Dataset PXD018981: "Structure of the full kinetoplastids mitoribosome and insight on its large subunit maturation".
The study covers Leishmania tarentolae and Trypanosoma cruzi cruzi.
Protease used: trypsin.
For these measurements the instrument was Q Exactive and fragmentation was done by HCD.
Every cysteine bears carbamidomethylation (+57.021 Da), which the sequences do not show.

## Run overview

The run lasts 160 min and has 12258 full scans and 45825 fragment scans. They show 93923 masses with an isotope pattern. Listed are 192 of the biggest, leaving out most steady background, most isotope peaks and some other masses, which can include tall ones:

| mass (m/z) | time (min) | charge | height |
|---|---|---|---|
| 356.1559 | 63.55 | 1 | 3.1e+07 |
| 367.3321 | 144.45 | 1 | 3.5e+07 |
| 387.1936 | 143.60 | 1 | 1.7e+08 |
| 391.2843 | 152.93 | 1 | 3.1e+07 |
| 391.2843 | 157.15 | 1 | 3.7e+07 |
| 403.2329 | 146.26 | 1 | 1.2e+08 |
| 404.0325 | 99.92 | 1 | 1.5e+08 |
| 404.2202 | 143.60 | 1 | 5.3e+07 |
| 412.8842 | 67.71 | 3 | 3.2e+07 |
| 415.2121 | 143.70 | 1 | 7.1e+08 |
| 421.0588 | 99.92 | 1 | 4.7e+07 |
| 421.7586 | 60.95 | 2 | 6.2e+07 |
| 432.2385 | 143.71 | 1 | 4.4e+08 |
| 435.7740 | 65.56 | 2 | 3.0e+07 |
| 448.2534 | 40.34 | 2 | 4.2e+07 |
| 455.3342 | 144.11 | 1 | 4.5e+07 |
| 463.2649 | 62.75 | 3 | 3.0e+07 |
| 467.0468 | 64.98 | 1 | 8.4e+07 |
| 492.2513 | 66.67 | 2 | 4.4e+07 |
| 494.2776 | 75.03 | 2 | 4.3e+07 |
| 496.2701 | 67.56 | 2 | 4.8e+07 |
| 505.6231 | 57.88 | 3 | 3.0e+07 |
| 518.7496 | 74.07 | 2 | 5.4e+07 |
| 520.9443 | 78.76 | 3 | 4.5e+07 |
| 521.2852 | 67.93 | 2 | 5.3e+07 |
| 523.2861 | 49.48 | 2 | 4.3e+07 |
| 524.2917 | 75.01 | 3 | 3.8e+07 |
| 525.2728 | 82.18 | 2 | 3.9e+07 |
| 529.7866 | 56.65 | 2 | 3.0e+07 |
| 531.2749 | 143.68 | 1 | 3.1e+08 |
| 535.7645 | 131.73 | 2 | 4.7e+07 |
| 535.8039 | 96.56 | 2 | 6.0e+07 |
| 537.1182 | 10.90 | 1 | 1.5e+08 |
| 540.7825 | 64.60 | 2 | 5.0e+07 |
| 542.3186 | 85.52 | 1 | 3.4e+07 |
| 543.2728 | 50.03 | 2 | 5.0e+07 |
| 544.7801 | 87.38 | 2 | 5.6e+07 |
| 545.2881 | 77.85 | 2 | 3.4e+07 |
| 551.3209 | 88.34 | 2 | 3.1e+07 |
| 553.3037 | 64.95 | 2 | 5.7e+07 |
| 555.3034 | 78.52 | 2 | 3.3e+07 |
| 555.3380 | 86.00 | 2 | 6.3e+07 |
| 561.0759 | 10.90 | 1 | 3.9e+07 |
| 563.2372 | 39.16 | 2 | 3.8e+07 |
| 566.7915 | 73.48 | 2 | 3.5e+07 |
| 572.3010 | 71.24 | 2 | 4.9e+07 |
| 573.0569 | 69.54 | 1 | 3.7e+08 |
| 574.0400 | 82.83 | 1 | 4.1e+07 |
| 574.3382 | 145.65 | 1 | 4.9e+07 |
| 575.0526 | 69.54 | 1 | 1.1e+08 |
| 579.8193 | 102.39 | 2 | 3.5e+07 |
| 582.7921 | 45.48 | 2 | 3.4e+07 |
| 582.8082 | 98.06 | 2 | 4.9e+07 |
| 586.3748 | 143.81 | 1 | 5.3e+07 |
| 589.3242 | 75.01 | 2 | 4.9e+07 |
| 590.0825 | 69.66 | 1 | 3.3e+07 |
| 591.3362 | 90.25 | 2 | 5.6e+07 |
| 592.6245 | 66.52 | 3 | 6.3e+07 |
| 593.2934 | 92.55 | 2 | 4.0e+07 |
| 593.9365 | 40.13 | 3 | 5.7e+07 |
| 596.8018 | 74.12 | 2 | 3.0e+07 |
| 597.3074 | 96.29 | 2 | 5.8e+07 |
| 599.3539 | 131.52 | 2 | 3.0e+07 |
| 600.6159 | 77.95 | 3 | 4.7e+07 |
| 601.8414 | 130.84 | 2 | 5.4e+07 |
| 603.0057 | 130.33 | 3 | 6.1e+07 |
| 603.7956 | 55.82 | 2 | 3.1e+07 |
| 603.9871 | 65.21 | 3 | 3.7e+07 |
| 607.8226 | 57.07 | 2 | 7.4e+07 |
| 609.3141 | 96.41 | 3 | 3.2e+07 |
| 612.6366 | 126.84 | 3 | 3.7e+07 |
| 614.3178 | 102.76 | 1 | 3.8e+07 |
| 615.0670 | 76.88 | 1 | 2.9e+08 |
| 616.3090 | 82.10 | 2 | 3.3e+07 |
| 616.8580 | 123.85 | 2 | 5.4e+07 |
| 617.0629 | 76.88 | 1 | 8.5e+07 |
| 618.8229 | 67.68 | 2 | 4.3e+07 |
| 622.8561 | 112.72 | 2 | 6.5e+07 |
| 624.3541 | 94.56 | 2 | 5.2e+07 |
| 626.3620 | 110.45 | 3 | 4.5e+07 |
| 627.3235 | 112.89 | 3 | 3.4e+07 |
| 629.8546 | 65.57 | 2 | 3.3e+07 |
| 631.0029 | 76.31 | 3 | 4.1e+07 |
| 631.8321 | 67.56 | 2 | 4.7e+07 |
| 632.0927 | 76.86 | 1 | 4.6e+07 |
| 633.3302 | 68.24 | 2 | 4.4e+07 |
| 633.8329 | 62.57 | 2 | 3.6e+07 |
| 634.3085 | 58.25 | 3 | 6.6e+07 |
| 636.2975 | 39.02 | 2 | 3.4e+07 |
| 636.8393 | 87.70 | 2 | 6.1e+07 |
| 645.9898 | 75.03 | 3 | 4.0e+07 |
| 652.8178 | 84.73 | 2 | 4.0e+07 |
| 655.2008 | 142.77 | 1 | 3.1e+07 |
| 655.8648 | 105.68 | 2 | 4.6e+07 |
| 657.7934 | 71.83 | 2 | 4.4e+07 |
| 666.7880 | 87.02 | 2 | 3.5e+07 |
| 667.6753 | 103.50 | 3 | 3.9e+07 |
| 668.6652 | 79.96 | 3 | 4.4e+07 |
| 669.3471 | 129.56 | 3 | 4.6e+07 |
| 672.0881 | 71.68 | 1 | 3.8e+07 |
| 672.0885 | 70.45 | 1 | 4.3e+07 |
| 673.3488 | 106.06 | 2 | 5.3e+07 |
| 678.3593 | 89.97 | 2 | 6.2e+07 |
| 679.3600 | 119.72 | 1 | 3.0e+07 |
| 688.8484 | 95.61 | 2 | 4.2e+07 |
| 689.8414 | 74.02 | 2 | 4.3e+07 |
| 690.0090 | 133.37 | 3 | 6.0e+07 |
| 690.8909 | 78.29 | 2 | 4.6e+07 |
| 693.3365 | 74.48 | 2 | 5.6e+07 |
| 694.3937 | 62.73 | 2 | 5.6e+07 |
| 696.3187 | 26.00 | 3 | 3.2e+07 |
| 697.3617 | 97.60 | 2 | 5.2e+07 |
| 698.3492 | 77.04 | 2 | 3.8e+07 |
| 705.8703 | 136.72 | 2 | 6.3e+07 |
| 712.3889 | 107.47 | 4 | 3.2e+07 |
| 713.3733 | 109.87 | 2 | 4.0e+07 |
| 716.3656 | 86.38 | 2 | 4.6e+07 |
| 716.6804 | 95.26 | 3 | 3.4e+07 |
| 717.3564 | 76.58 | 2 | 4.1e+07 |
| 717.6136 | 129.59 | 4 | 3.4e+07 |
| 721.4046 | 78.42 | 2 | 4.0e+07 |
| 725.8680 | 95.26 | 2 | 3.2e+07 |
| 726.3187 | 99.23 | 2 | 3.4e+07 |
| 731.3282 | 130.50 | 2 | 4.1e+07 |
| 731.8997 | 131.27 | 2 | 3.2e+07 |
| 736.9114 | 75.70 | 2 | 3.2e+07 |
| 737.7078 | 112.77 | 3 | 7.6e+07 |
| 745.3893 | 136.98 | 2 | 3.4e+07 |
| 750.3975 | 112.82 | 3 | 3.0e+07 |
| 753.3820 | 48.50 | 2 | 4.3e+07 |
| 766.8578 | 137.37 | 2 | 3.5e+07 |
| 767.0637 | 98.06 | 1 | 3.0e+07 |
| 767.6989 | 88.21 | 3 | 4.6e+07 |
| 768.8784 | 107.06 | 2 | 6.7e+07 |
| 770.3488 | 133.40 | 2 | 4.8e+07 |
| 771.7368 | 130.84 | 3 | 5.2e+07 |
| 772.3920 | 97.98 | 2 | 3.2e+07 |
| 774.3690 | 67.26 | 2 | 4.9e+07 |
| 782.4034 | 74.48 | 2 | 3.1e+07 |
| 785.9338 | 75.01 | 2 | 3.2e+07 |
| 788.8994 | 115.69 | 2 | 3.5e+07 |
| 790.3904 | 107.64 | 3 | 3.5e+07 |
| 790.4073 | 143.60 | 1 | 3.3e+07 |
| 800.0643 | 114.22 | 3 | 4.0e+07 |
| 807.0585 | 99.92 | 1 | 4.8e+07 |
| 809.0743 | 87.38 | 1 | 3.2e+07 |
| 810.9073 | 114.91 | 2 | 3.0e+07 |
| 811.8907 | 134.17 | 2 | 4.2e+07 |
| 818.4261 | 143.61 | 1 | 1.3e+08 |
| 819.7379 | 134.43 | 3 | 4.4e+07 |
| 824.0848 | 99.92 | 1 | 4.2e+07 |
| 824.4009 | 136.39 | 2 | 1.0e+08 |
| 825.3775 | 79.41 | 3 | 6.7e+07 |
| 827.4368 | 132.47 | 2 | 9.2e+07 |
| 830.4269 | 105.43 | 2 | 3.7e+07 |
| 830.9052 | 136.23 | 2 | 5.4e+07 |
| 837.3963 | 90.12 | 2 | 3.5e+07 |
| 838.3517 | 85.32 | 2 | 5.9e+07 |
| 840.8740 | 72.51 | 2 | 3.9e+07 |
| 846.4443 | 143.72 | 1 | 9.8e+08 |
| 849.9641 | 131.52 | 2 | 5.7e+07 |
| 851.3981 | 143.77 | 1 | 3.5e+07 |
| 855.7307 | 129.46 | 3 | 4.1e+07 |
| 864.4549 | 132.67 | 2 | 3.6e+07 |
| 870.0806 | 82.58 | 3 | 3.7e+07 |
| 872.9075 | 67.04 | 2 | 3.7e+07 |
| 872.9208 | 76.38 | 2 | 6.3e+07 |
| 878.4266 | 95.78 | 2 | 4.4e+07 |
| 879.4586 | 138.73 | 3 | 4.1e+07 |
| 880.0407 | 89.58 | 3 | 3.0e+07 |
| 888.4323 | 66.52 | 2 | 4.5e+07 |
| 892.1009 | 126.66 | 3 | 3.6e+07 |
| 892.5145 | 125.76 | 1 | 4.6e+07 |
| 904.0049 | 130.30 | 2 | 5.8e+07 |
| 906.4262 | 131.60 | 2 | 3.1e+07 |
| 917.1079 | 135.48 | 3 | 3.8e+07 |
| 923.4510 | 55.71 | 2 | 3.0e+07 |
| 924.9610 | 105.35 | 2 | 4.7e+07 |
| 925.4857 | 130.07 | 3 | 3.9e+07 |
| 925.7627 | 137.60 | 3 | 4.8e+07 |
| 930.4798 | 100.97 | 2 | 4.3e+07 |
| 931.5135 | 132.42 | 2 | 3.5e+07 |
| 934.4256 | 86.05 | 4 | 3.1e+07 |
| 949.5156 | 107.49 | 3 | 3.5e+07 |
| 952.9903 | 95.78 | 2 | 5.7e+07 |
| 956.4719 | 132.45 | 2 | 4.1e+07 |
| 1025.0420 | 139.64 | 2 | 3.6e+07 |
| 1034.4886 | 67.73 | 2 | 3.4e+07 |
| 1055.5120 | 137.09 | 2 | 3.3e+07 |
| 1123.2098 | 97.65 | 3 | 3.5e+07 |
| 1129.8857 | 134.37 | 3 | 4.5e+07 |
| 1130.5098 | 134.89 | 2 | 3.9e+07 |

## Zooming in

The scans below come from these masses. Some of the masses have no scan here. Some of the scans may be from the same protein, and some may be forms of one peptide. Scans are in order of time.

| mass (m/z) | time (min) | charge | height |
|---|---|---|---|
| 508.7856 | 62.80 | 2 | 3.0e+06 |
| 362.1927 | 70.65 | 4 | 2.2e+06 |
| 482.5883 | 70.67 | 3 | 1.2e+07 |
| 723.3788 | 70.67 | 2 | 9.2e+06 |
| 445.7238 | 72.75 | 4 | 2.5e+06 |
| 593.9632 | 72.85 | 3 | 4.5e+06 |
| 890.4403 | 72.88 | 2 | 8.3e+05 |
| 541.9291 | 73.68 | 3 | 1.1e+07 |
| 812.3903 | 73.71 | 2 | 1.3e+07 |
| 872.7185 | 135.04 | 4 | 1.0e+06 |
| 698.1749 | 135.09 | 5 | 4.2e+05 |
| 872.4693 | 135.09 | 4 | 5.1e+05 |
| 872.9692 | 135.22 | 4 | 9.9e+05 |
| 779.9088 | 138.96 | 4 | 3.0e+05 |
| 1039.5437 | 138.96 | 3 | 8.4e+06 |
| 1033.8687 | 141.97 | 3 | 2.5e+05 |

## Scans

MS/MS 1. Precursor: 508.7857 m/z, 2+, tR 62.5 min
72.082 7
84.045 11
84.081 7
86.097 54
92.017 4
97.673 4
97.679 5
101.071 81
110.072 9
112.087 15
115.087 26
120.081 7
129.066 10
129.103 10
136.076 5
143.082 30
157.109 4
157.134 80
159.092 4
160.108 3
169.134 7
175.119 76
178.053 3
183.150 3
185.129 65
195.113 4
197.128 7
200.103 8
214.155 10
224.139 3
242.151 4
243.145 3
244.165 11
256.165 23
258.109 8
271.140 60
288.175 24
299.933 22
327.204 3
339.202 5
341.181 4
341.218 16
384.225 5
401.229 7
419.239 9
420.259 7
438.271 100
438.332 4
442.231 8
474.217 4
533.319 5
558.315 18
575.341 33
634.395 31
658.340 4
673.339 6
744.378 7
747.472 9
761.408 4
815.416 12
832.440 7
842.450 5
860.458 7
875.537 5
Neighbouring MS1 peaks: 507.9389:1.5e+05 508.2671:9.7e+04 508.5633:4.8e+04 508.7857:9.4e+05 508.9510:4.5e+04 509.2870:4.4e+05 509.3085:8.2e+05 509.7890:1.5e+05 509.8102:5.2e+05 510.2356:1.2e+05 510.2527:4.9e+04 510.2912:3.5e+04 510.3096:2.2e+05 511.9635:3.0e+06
Marked peaks:
175.119 → y1 +R
575.341 → y4 +PFR
288.175 → y4++
761.408 → y6 +AD
832.440 → y7 +A
185.129 → b2 +AL
256.165 → b3 +A
327.204 → b4 +A
442.231 → b5 +D
842.450 → b8 +PFR
157.109 → y1-H2O
558.315 → y4-NH3
673.339 → y5-NH3
744.378 → y6-NH3
815.416 → y7-NH3
157.134 → a2
258.109 → internal AAD
401.229 → internal PFR
86.097 → Imm-L/I
112.087 → Imm-R-NH3
120.081 → Imm-F
Assignment: ALAADPFRR (prob. 99%)
Probably co-isolated: AAQLPVPPPK, charge 2, m/z 509.31; its peaks: b2 143.082, y2 244.165, b3 271.140, y3 341.218, b4 384.225, y4 438.271, y6 634.395, y7 747.472, y8 875.537

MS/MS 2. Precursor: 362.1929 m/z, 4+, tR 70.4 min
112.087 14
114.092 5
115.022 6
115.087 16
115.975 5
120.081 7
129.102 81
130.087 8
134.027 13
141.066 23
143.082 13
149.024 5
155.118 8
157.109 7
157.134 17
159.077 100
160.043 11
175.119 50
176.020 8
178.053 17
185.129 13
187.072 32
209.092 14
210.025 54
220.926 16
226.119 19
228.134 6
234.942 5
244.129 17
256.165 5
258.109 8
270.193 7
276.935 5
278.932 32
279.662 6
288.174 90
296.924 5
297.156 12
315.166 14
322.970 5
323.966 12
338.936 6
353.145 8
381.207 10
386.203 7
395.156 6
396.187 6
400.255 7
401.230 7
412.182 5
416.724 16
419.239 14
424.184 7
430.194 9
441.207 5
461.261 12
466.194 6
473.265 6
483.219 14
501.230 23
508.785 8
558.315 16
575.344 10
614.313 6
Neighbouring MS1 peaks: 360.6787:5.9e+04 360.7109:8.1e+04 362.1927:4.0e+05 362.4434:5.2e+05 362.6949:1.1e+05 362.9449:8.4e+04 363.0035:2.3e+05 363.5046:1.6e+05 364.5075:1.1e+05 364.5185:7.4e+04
Compared with scan 1, this peptide measures about 429.19 Da heavier. Shared peaks include that scan's y1, y4 and y4++. Shifted by that mass: scan 1's b2 to 614.313 (b6 here).
Marked peaks:
175.119 → y1 +R
575.344 → y4 +PFR
288.174 → y4++
381.207 → y6++ +AD
416.724 → y7++ +A
473.265 → y8++ +L
508.785 → y9++ +A
187.072 → b2 +DA
430.194 → b4 +DK
501.230 → b5 +A
614.313 → b6 +L
157.109 → y1-H2O
461.261 → y3-NH3
558.315 → y4-NH3
279.662 → y4-NH3++
412.182 → b4-H2O
483.219 → b5-H2O
159.077 → a2
115.087 → internal AA-CO
143.082 → internal AA
157.134 → internal AL-CO
185.129 → internal AL
244.129 → internal DK
256.165 → internal ALA
258.109 → internal AAD
315.166 → internal ADK
386.203 → internal ADKA
401.230 → internal PFR
112.087 → Imm-R-NH3
120.081 → Imm-F
Assignment: DADKALAADPFRR (prob. 99%)

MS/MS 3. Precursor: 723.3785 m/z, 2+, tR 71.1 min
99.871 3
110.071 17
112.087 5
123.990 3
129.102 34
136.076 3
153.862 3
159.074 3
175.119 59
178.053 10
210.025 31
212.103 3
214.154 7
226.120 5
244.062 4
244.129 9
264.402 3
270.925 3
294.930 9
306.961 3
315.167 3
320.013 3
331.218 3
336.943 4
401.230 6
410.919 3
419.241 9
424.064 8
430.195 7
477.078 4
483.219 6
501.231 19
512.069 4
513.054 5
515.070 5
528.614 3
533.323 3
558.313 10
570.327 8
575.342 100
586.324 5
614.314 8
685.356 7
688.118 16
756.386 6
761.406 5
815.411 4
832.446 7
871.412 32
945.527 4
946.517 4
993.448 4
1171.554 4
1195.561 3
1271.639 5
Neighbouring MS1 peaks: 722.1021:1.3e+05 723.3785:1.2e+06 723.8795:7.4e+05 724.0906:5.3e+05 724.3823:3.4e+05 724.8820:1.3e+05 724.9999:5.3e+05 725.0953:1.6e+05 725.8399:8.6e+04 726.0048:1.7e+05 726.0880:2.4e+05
The same neutral mass as scan 2, at another charge. The peaks in common include scan 2's b4, b5, b6, y1 and y4.
Marked peaks:
175.119 → y1 +R
331.218 → y2 +R
575.342 → y4 +PF
761.406 → y6 +AD
832.446 → y7 +A
945.527 → y8 +L
430.195 → b4
501.231 → b5 +A
614.314 → b6 +L
685.356 → b7 +A
756.386 → b8 +A
871.412 → b9 +D
1271.639 → b12 +PFR
558.313 → y4-NH3
815.411 → y7-NH3
483.219 → b5-H2O
159.074 → a2
586.324 → a6
244.129 → internal DK
315.167 → internal ADK
401.230 → internal PFR
112.087 → Imm-R-NH3
Assignment: DADKALAADPFRR (prob. 99%)

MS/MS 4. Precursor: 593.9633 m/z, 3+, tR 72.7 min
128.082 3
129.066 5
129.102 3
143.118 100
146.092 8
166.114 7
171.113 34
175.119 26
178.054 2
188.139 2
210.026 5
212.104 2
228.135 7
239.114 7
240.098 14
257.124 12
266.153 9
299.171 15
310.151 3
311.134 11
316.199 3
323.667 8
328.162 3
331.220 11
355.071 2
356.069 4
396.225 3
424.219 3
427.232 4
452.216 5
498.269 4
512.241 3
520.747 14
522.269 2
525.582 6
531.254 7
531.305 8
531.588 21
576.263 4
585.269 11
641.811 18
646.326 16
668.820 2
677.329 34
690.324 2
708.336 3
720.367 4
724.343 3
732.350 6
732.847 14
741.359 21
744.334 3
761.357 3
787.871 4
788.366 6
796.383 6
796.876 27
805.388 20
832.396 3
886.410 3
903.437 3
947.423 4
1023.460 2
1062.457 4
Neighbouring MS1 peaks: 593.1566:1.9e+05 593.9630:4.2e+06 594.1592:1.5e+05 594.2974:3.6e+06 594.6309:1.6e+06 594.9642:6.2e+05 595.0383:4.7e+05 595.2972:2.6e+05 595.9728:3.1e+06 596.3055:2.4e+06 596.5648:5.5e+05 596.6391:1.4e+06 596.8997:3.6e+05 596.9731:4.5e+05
Marked peaks:
175.119 → y1 +R
331.220 → y2 +R
166.114 → y2++
531.305 → y4 +AE
266.153 → y4++
646.326 → y5 +D
323.667 → y5++
761.357 → y6 +D
832.396 → y7 +A
903.437 → y8 +A
452.216 → y8++
520.747 → y9++ +H
585.269 → y10++ +E
641.811 → y11++ +L
677.329 → y12++ +A
741.359 → y13++ +Q
805.388 → y14++ +Q
171.113 → b2 +AV
299.171 → b3 +Q
427.232 → b4 +Q
498.269 → b5 +A
744.334 → y6-NH3
886.410 → y8-NH3
1023.460 → y9-NH3
576.263 → y10-H2O++
668.820 → y12-NH3++
732.350 → y13-H2O++
732.847 → y13-NH3++
796.383 → y14-H2O++
796.876 → y14-NH3++
143.118 → a2
228.135 → internal VQ
257.124 → internal QQ
328.162 → internal QQA
Assignment: AVQQALEHAADDAERR (prob. 99%)

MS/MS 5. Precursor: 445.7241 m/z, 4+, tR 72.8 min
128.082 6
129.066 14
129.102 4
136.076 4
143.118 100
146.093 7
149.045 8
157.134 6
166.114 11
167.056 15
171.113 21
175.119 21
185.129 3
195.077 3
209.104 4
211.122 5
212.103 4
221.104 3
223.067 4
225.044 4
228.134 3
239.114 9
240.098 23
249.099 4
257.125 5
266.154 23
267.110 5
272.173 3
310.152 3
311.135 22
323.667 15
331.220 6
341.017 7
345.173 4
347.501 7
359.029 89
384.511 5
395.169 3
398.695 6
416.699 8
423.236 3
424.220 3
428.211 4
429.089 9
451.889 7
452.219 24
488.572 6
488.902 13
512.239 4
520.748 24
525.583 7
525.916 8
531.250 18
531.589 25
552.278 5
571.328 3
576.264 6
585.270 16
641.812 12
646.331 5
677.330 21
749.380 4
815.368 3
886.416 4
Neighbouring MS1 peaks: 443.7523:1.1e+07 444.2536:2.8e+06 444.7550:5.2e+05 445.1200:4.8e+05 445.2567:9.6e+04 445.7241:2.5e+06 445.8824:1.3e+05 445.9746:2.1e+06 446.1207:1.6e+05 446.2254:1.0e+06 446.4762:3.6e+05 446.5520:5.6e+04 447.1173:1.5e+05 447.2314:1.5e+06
Same neutral mass as scan 4, at another charge and at about the same time. Shared peaks include that scan's y4++, y5, y5++, y8++, y9++, y10++, y11++ and y12++.
Marked peaks:
175.119 → y1 +R
331.220 → y2 +R
166.114 → y2++
266.154 → y4++ +AE
646.331 → y5 +D
323.667 → y5++
416.699 → y7++ +AD
452.219 → y8++ +A
520.748 → y9++ +H
347.501 → y9+++
585.270 → y10++ +E
641.812 → y11++ +L
428.211 → y11+++
677.330 → y12++ +A
451.889 → y12+++
171.113 → b2 +AV
815.368 → y7-NH3
512.239 → y9-NH3++
576.264 → y10-H2O++
143.118 → a2
157.134 → internal AL-CO
185.129 → internal AL
209.104 → internal HA
228.134 → internal VQ
239.114 → internal EH-CO
249.099 → internal EH-H2O
257.125 → internal QQ
267.110 → internal EH
395.169 → internal HAAD
Assignment: AVQQALEHAADDAERR (prob. 99%)

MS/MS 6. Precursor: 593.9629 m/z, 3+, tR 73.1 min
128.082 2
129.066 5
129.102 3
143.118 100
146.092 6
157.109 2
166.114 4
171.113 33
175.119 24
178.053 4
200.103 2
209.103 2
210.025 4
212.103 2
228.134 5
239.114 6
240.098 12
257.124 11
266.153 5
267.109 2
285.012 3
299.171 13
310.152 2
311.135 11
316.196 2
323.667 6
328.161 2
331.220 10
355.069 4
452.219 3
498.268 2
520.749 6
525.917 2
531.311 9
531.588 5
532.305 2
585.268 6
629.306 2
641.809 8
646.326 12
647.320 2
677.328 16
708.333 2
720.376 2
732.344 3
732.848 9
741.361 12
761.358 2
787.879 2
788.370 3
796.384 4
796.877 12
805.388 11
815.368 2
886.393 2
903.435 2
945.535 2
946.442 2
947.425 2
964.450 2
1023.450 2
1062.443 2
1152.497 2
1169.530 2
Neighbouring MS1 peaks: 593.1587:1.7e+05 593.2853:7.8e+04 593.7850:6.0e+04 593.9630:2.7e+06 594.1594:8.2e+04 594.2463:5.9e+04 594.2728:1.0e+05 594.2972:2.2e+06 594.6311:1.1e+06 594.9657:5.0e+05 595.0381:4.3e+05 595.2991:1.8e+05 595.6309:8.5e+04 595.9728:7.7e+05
The same neutral mass as scan 5, in a different charge state and at about the same time. Recurring here: scan 5's y4++, y5, y5++, y8++, y9++, y10++, y11++ and y12++.
Marked peaks:
175.119 → y1 +R
331.220 → y2 +R
166.114 → y2++
266.153 → y4++ +AE
646.326 → y5 +D
323.667 → y5++
761.358 → y6 +D
903.435 → y8 +AA
452.219 → y8++
520.749 → y9++ +H
1169.530 → y10 +E
585.268 → y10++
641.809 → y11++ +L
677.328 → y12++ +A
741.361 → y13++ +Q
805.388 → y14++ +Q
171.113 → b2 +AV
299.171 → b3 +Q
498.268 → b5 +QA
157.109 → y1-H2O
629.306 → y5-NH3
815.368 → y7-NH3
1152.497 → y10-NH3
732.848 → y13-NH3++
796.384 → y14-H2O++
796.877 → y14-NH3++
143.118 → a2
200.103 → internal QA
209.103 → internal HA
228.134 → internal VQ
239.114 → internal EH-CO
257.124 → internal QQ
267.109 → internal EH
328.161 → internal QQA
Assignment: AVQQALEHAADDAERR (prob. 99%)

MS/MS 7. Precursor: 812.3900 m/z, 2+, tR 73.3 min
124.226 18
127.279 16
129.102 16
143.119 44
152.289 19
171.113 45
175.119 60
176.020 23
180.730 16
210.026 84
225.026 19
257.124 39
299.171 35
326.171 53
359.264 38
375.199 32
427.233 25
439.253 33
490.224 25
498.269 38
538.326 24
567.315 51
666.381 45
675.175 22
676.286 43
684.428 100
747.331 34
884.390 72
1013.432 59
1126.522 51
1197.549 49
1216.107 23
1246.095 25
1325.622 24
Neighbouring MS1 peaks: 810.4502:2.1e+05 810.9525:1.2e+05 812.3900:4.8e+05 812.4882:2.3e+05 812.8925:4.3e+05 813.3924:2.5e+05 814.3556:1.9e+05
Relative to scan 6, the neutral mass is about 156.10 Da lighter. Recurring here: that scan's b2, b3, b5 and y1. Moved by the same mass: scan 6's y5 to 490.224 (y4 here), y8 to 747.331 (y7 here), y10 to 1013.432 (y9 here).
Marked peaks:
175.119 → y1 +R
375.199 → y3 +AE
490.224 → y4 +D
676.286 → y6 +AD
747.331 → y7 +A
884.390 → y8 +H
1013.432 → y9 +E
1126.522 → y10 +L
1197.549 → y11 +A
1325.622 → y12 +Q
171.113 → b2 +AV
299.171 → b3 +Q
427.233 → b4 +Q
498.269 → b5 +A
143.119 → a2
257.124 → internal QQ
Assignment: AVQQALEHAADDAER (prob. 99%)

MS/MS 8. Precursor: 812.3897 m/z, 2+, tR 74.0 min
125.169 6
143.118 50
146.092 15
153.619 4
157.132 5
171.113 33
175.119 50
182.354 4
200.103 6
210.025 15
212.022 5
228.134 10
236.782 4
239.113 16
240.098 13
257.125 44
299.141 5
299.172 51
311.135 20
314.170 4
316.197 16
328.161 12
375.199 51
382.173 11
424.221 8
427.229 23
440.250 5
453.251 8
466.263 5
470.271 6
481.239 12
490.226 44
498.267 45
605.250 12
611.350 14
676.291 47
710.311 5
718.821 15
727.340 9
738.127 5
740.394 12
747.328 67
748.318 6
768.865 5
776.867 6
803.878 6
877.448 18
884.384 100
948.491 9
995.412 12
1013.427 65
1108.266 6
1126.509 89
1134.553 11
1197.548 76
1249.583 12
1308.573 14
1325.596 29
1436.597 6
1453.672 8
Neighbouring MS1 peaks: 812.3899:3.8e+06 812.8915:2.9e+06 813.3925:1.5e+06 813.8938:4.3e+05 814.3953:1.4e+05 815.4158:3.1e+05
Same precursor as scan 7. Recurring here: scan 7's y4, y6, y7, y8, y9, y10, y11 and y12.
Marked peaks:
175.119 → y1 +R
375.199 → y3 +AE
490.226 → y4 +D
605.250 → y5 +D
676.291 → y6 +A
747.328 → y7 +A
884.384 → y8 +H
1013.427 → y9 +E
1126.509 → y10 +L
1197.548 → y11 +A
1325.596 → y12 +Q
1453.672 → y13 +Q
727.340 → y13++
776.867 → y14++ +V
171.113 → b2 +AV
299.172 → b3 +Q
427.229 → b4 +Q
498.267 → b5 +A
611.350 → b6 +L
740.394 → b7 +E
877.448 → b8 +H
948.491 → b9 +A
1134.553 → b11 +AD
1249.583 → b12 +D
995.412 → y9-H2O
1308.573 → y12-NH3
718.821 → y13-NH3++
481.239 → b5-NH3
143.118 → a2
470.271 → a5
803.878 → prec-NH3++
200.103 → internal QA
228.134 → internal VQ
257.125 → internal QQ
314.170 → internal ALE
328.161 → internal QQA
Assignment: AVQQALEHAADDAER (prob. 99%)

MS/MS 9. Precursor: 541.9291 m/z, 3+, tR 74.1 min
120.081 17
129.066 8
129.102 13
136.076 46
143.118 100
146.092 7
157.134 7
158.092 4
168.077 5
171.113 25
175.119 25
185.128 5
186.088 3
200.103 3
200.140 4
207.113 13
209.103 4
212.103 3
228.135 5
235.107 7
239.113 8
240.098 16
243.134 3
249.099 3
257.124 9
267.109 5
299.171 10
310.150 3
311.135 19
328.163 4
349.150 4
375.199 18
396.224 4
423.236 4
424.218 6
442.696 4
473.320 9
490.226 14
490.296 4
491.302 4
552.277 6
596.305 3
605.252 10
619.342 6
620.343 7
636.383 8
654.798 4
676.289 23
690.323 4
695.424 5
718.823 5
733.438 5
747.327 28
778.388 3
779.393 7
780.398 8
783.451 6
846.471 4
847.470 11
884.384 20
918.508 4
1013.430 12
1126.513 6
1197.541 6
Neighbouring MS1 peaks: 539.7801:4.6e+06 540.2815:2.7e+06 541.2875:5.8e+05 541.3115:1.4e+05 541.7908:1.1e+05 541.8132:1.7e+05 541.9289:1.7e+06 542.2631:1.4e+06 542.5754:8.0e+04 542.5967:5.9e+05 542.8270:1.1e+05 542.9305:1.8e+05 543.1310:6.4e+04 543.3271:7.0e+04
Same neutral mass as scan 7, in a different charge state. Shared peaks include that scan's y3, y4, y6, y7, y8, y9, y10 and y11.
Marked peaks:
175.119 → y1 +R
375.199 → y3 +AE
490.226 → y4 +D
605.252 → y5 +D
676.289 → y6 +A
747.327 → y7 +A
884.384 → y8 +H
442.696 → y8++
1013.430 → y9 +E
1126.513 → y10 +L
1197.541 → y11 +A
171.113 → b2 +AV
299.171 → b3 +Q
158.092 → y1-NH3
654.798 → y12-NH3++
718.823 → y13-NH3++
143.118 → a2
157.134 → internal AL-CO
185.128 → internal AL
200.103 → internal QA
200.140 → internal VQ-CO
209.103 → internal HA
228.135 → internal VQ
239.113 → internal EH-CO
243.134 → internal LE
249.099 → internal EH-H2O
257.124 → internal QQ
267.109 → internal EH
328.163 → internal QQA
Assignment: AVQQALEHAADDAER (prob. 99%)

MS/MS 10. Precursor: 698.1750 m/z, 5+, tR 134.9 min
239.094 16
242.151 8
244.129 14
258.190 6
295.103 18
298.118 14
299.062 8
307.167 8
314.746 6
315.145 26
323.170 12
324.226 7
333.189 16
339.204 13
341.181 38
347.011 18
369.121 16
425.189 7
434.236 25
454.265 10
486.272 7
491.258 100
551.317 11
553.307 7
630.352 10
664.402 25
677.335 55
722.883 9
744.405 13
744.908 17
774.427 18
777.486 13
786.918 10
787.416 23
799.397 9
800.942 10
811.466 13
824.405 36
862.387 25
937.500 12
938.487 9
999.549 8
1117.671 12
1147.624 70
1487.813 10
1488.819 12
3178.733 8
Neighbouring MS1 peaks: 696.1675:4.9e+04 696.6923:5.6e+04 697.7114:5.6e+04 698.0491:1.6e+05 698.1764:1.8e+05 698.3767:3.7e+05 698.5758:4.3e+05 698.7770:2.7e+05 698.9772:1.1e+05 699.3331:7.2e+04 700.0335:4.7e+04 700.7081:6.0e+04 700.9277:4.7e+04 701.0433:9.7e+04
Marked peaks:
333.189 → y3 +GTR
434.236 → y4 +T
491.258 → y5 +G
677.335 → y6 +W
824.405 → y7 +F
937.500 → y8 +L
1147.624 → y10 +PL
1487.813 → y13 +PDK
744.405 → y13++
800.942 → y14++ +L
774.427 → b6
999.549 → b8 +PQ
630.352 → b10++ +LF
722.883 → b12++ +GQ
786.918 → b13++ +Q
242.151 → internal QL
244.129 → internal DK
315.145 → internal QW
324.226 → internal PLL
339.204 → internal PQL
341.181 → internal PDK
454.265 → internal LPDK
486.272 → internal PQLF
551.317 → internal PDKPL
664.402 → internal PDKPLL
744.908 → y13++ M+1
1488.819 → y13 M+1
Assignment: NKKQFQPQLFGQQWQLPDKPLLFWGTGTR (prob. 99%)

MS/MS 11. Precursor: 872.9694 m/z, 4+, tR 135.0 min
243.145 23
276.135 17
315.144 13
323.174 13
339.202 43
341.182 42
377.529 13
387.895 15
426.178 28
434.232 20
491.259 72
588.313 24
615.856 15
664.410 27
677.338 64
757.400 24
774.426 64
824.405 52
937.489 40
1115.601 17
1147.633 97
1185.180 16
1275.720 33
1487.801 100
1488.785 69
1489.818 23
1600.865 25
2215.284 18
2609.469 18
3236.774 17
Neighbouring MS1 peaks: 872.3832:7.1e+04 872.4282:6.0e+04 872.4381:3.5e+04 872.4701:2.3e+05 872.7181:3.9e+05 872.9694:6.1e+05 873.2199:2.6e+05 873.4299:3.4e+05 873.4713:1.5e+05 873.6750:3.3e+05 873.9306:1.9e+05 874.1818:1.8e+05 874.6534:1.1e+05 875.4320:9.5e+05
Marked peaks:
434.232 → y4
491.259 → y5 +G
677.338 → y6 +W
824.405 → y7 +F
937.489 → y8 +L
1147.633 → y10 +PL
1275.720 → y11 +K
1487.801 → y13 +PD
243.145 → b2 +NK
774.426 → b6
757.400 → b6-NH3
276.135 → internal QF
315.144 → internal QW
339.202 → internal PQL
341.182 → internal PDK
Assignment: NKKQFQPQLFGQQWQLPDKPLLFWGTGTR via the M+2 peak (prob. 90%)

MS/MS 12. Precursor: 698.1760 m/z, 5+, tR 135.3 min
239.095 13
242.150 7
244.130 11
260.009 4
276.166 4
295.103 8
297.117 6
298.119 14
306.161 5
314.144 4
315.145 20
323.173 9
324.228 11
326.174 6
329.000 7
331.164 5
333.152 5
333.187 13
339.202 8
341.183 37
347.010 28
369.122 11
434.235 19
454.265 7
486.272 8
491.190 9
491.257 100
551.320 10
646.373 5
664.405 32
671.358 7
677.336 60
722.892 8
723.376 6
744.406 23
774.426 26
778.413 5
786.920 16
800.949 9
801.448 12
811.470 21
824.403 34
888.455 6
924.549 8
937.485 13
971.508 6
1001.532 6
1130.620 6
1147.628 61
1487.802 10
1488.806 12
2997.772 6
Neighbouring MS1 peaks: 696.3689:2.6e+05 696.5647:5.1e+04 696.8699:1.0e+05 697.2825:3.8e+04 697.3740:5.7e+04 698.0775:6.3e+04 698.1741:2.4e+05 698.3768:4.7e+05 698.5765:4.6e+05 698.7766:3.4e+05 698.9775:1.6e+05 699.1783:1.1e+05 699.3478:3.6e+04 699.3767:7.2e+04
Same precursor as scan 10 and at about the same time. Shared peaks include scan 10's y5, y6, y7, y8, y10, y13, y13++ and y14++.
Marked peaks:
276.166 → y2 +TR
333.187 → y3 +G
434.235 → y4 +T
491.257 → y5 +G
677.336 → y6 +W
824.403 → y7 +F
937.485 → y8 +L
1147.628 → y10 +PL
1487.802 → y13 +PDK
744.406 → y13++
800.949 → y14++ +L
646.373 → b5
774.426 → b6 +Q
722.892 → b12++
786.920 → b13++ +Q
778.413 → b13-NH3++
242.150 → internal QL
244.130 → internal DK
314.144 → internal GQQ
315.145 → internal QW
324.228 → internal PLL
326.174 → internal LPD
339.202 → internal PQL
341.183 → internal PDK
454.265 → internal LPDK
486.272 → internal PQLF
551.320 → internal PDKPL
664.405 → internal PDKPLL
801.448 → y14++ M+1
1488.806 → y13 M+1
Assignment: NKKQFQPQLFGQQWQLPDKPLLFWGTGTR (prob. 99%)

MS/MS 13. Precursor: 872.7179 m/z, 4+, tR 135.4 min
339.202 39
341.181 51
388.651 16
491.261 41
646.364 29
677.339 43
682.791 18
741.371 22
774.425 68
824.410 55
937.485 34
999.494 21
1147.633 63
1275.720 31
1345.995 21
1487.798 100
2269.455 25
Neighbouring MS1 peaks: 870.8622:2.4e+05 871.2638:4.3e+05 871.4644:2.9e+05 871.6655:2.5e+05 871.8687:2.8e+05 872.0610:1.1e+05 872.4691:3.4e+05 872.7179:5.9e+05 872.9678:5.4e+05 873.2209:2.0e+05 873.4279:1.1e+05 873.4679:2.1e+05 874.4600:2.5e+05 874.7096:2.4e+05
Marked peaks:
491.261 → y5
677.339 → y6 +W
824.410 → y7 +F
937.485 → y8 +L
1147.633 → y10 +PL
1275.720 → y11 +K
1487.798 → y13 +PD
646.364 → b5
774.425 → b6 +Q
339.202 → internal PQL
341.181 → internal PDK
Assignment: NKKQFQPQLFGQQWQLPDKPLLFWGTGTR via the M+1 peak (prob. 90%)

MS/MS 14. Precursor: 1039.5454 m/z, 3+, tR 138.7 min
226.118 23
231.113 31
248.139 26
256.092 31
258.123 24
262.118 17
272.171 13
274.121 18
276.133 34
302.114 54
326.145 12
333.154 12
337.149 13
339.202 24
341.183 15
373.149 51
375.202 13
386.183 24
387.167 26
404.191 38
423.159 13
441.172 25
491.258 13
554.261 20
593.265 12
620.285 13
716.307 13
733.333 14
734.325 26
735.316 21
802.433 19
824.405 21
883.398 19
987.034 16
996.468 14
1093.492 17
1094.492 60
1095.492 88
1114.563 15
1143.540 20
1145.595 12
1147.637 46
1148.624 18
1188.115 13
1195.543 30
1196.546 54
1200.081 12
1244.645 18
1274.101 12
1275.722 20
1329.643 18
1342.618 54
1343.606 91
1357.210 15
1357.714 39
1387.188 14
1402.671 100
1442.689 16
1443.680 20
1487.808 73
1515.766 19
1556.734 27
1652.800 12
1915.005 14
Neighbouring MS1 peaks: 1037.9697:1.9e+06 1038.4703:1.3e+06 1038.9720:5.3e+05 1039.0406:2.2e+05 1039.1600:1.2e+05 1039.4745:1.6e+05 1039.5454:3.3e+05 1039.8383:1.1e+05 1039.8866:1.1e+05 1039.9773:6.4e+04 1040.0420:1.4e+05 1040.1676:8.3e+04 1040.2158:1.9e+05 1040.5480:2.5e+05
Relative to scan 10, the neutral mass is about 370.22 Da lighter. Shared peaks include that scan's y5, y7, y10 and y13.
Marked peaks:
491.258 → y5
824.405 → y7 +FW
1147.637 → y10 +PLL
1275.722 → y11 +K
1487.808 → y13 +PD
1915.005 → y16 +WQL
1114.563 → y19++ +GQQ
1188.115 → y20++ +F
1244.645 → y21++ +L
1357.210 → y23++ +PQ
276.133 → b2 +QF
404.191 → b3 +Q
258.123 → b2-H2O
386.183 → b3-H2O
387.167 → b3-NH3
248.139 → a2
333.154 → internal FGQ
339.202 → internal PQL
341.183 → internal PDK
1357.714 → y23++ M+1
Assignment: QFQPQLFGQQWQLPDKPLLFWGTGTR (prob. 90%)

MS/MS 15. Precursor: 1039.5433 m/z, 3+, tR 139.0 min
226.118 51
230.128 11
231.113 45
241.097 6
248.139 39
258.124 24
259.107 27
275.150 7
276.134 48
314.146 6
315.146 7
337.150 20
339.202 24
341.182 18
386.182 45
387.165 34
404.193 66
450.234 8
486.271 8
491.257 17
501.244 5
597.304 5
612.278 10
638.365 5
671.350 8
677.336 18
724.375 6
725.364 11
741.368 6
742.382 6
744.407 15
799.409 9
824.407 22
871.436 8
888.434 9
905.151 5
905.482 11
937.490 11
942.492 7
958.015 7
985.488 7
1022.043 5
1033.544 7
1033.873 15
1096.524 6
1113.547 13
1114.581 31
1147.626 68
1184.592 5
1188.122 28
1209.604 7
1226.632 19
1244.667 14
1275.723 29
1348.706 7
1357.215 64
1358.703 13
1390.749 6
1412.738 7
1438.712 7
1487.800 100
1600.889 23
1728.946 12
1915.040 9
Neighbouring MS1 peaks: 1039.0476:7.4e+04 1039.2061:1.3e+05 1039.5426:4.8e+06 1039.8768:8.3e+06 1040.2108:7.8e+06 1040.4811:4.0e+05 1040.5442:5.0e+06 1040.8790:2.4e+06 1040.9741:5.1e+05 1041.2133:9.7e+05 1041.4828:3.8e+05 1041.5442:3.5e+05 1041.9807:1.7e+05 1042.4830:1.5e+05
The same precursor as scan 14 and at about the same time. Recurring here: that scan's y10, y11, y13, y16, y19++, y20++, y21++ and y23++.
Marked peaks:
491.257 → y5
677.336 → y6 +W
824.407 → y7 +F
937.490 → y8 +L
1147.626 → y10 +PL
1275.723 → y11 +K
638.365 → y11++
1390.749 → y12 +D
1487.800 → y13 +P
744.407 → y13++
1600.889 → y14 +L
1728.946 → y15 +Q
1915.040 → y16 +W
958.015 → y16++
1022.043 → y17++ +Q
1114.581 → y19++ +GQ
1188.122 → y20++ +F
1244.667 → y21++ +L
1357.215 → y23++ +PQ
905.151 → y23+++
276.134 → b2 +QF
404.193 → b3 +Q
501.244 → b4 +P
742.382 → b6 +QL
1348.706 → y23-NH3++
258.124 → b2-H2O
259.107 → b2-NH3
386.182 → b3-H2O
387.165 → b3-NH3
612.278 → b5-NH3
724.375 → b6-H2O
725.364 → b6-NH3
871.436 → b7-H2O
1184.592 → b10-H2O
248.139 → a2
1033.544 → prec-H2O+++
1033.873 → prec-NH3+++
226.118 → internal QP
314.146 → internal GQQ
315.146 → internal QW
339.202 → internal PQL
341.182 → internal PDK
486.271 → internal PQLF
671.350 → internal PQLFGQ
905.482 → y23+++ M+1
Assignment: QFQPQLFGQQWQLPDKPLLFWGTGTR (prob. 99%)

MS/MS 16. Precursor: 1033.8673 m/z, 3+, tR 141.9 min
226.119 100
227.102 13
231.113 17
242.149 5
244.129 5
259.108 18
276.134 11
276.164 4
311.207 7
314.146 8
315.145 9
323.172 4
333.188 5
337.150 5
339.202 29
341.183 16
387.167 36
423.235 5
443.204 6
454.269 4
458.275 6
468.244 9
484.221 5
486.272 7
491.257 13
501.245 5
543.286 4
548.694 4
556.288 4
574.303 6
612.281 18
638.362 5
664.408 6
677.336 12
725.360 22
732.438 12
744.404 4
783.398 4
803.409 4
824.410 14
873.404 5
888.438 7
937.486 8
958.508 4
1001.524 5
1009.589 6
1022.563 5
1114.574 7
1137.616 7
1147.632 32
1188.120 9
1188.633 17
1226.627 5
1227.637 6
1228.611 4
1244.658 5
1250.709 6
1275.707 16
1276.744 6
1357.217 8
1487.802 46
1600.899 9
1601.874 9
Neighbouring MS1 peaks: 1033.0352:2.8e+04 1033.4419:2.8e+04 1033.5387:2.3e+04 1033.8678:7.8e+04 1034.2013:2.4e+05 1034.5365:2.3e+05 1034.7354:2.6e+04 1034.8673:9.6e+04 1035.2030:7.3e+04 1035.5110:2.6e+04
Against scan 15, the neutral mass is about 17.03 Da lighter. Recurring here: that scan's y11++, y13, y13++, y14, y19++, y20++, y21++ and y23++. Moved by the same mass: scan 15's b2 to 259.108, b3 to 387.167, b4 to 484.221, b6 to 725.360.
Marked peaks:
276.164 → y2 +TR
333.188 → y3 +G
491.257 → y5 +GT
677.336 → y6 +W
824.410 → y7 +F
937.486 → y8 +L
1147.632 → y10 +PL
1275.707 → y11 +K
638.362 → y11++
1487.802 → y13 +PD
744.404 → y13++
1600.899 → y14 +L
1114.574 → y19++
1188.120 → y20++ +F
1244.658 → y21++ +L
1357.217 → y23++ +PQ
259.108 → b2 +[Gln->pyro-Glu]-QF
387.167 → b3 +Q
484.221 → b4 +P
612.281 → b5 +Q
725.360 → b6 +L
231.113 → a2
226.119 → internal QP
242.149 → internal QL
244.129 → internal DK
276.134 → internal FQ
314.146 → internal GQQ
315.145 → internal QW
339.202 → internal PQL
341.183 → internal PDK
443.204 → internal QQW
454.269 → internal LPDK
486.272 → internal PQLF
501.245 → internal FQPQ
556.288 → internal QWQL
Assignment: [Gln->pyro-Glu]-QFQPQLFGQQWQLPDKPLLFWGTGTR (prob. 99%)

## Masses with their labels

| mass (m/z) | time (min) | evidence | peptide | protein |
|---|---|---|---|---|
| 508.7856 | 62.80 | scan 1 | ALAADPFRR | Kinteoplast poly(A) polymerase complex 1 subunit (A0A640KPE5) |
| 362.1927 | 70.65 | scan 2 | DADKALAADPFRR | Kinteoplast poly(A) polymerase complex 1 subunit (A0A640KPE5) |
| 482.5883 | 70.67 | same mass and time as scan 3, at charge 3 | DADKALAADPFRR | Kinteoplast poly(A) polymerase complex 1 subunit (A0A640KPE5) |
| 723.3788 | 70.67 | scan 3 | DADKALAADPFRR | Kinteoplast poly(A) polymerase complex 1 subunit (A0A640KPE5) |
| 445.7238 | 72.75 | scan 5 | AVQQALEHAADDAERR | Kinteoplast poly(A) polymerase complex 1 subunit (A0A640KPE5) |
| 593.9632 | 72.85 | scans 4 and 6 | AVQQALEHAADDAERR | Kinteoplast poly(A) polymerase complex 1 subunit (A0A640KPE5) |
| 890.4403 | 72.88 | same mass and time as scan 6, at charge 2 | AVQQALEHAADDAERR | Kinteoplast poly(A) polymerase complex 1 subunit (A0A640KPE5) |
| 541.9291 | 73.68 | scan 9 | AVQQALEHAADDAER | Kinteoplast poly(A) polymerase complex 1 subunit (A0A640KPE5) |
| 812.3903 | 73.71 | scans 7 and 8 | AVQQALEHAADDAER | Kinteoplast poly(A) polymerase complex 1 subunit (A0A640KPE5) |
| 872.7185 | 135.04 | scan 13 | NKKQFQPQLFGQQWQLPDKPLLFWGTGTR via the M+1 peak | Kinteoplast poly(A) polymerase complex 1 subunit (A0A640KPE5) |
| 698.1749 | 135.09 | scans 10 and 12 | NKKQFQPQLFGQQWQLPDKPLLFWGTGTR | Kinteoplast poly(A) polymerase complex 1 subunit (A0A640KPE5) |
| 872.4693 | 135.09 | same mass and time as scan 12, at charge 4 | NKKQFQPQLFGQQWQLPDKPLLFWGTGTR | Kinteoplast poly(A) polymerase complex 1 subunit (A0A640KPE5) |
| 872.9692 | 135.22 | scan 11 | NKKQFQPQLFGQQWQLPDKPLLFWGTGTR via the M+2 peak | Kinteoplast poly(A) polymerase complex 1 subunit (A0A640KPE5) |
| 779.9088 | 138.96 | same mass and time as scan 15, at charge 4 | QFQPQLFGQQWQLPDKPLLFWGTGTR | Kinteoplast poly(A) polymerase complex 1 subunit (A0A640KPE5) |
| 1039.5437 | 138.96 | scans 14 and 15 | QFQPQLFGQQWQLPDKPLLFWGTGTR | Kinteoplast poly(A) polymerase complex 1 subunit (A0A640KPE5) |
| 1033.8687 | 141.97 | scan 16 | [Gln->pyro-Glu]-QFQPQLFGQQWQLPDKPLLFWGTGTR | Kinteoplast poly(A) polymerase complex 1 subunit (A0A640KPE5) |

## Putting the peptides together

- Scans 1, 2, 3, 4, 5, 6, 7, 8, 9, 10, 11, 12, 13, 14, 15 and 16: 6 peptides of Kinteoplast poly(A) polymerase complex 1 subunit (LtaPh_3228700, A0A640KPE5). These scans cover residues 753-810 of its 838 residues.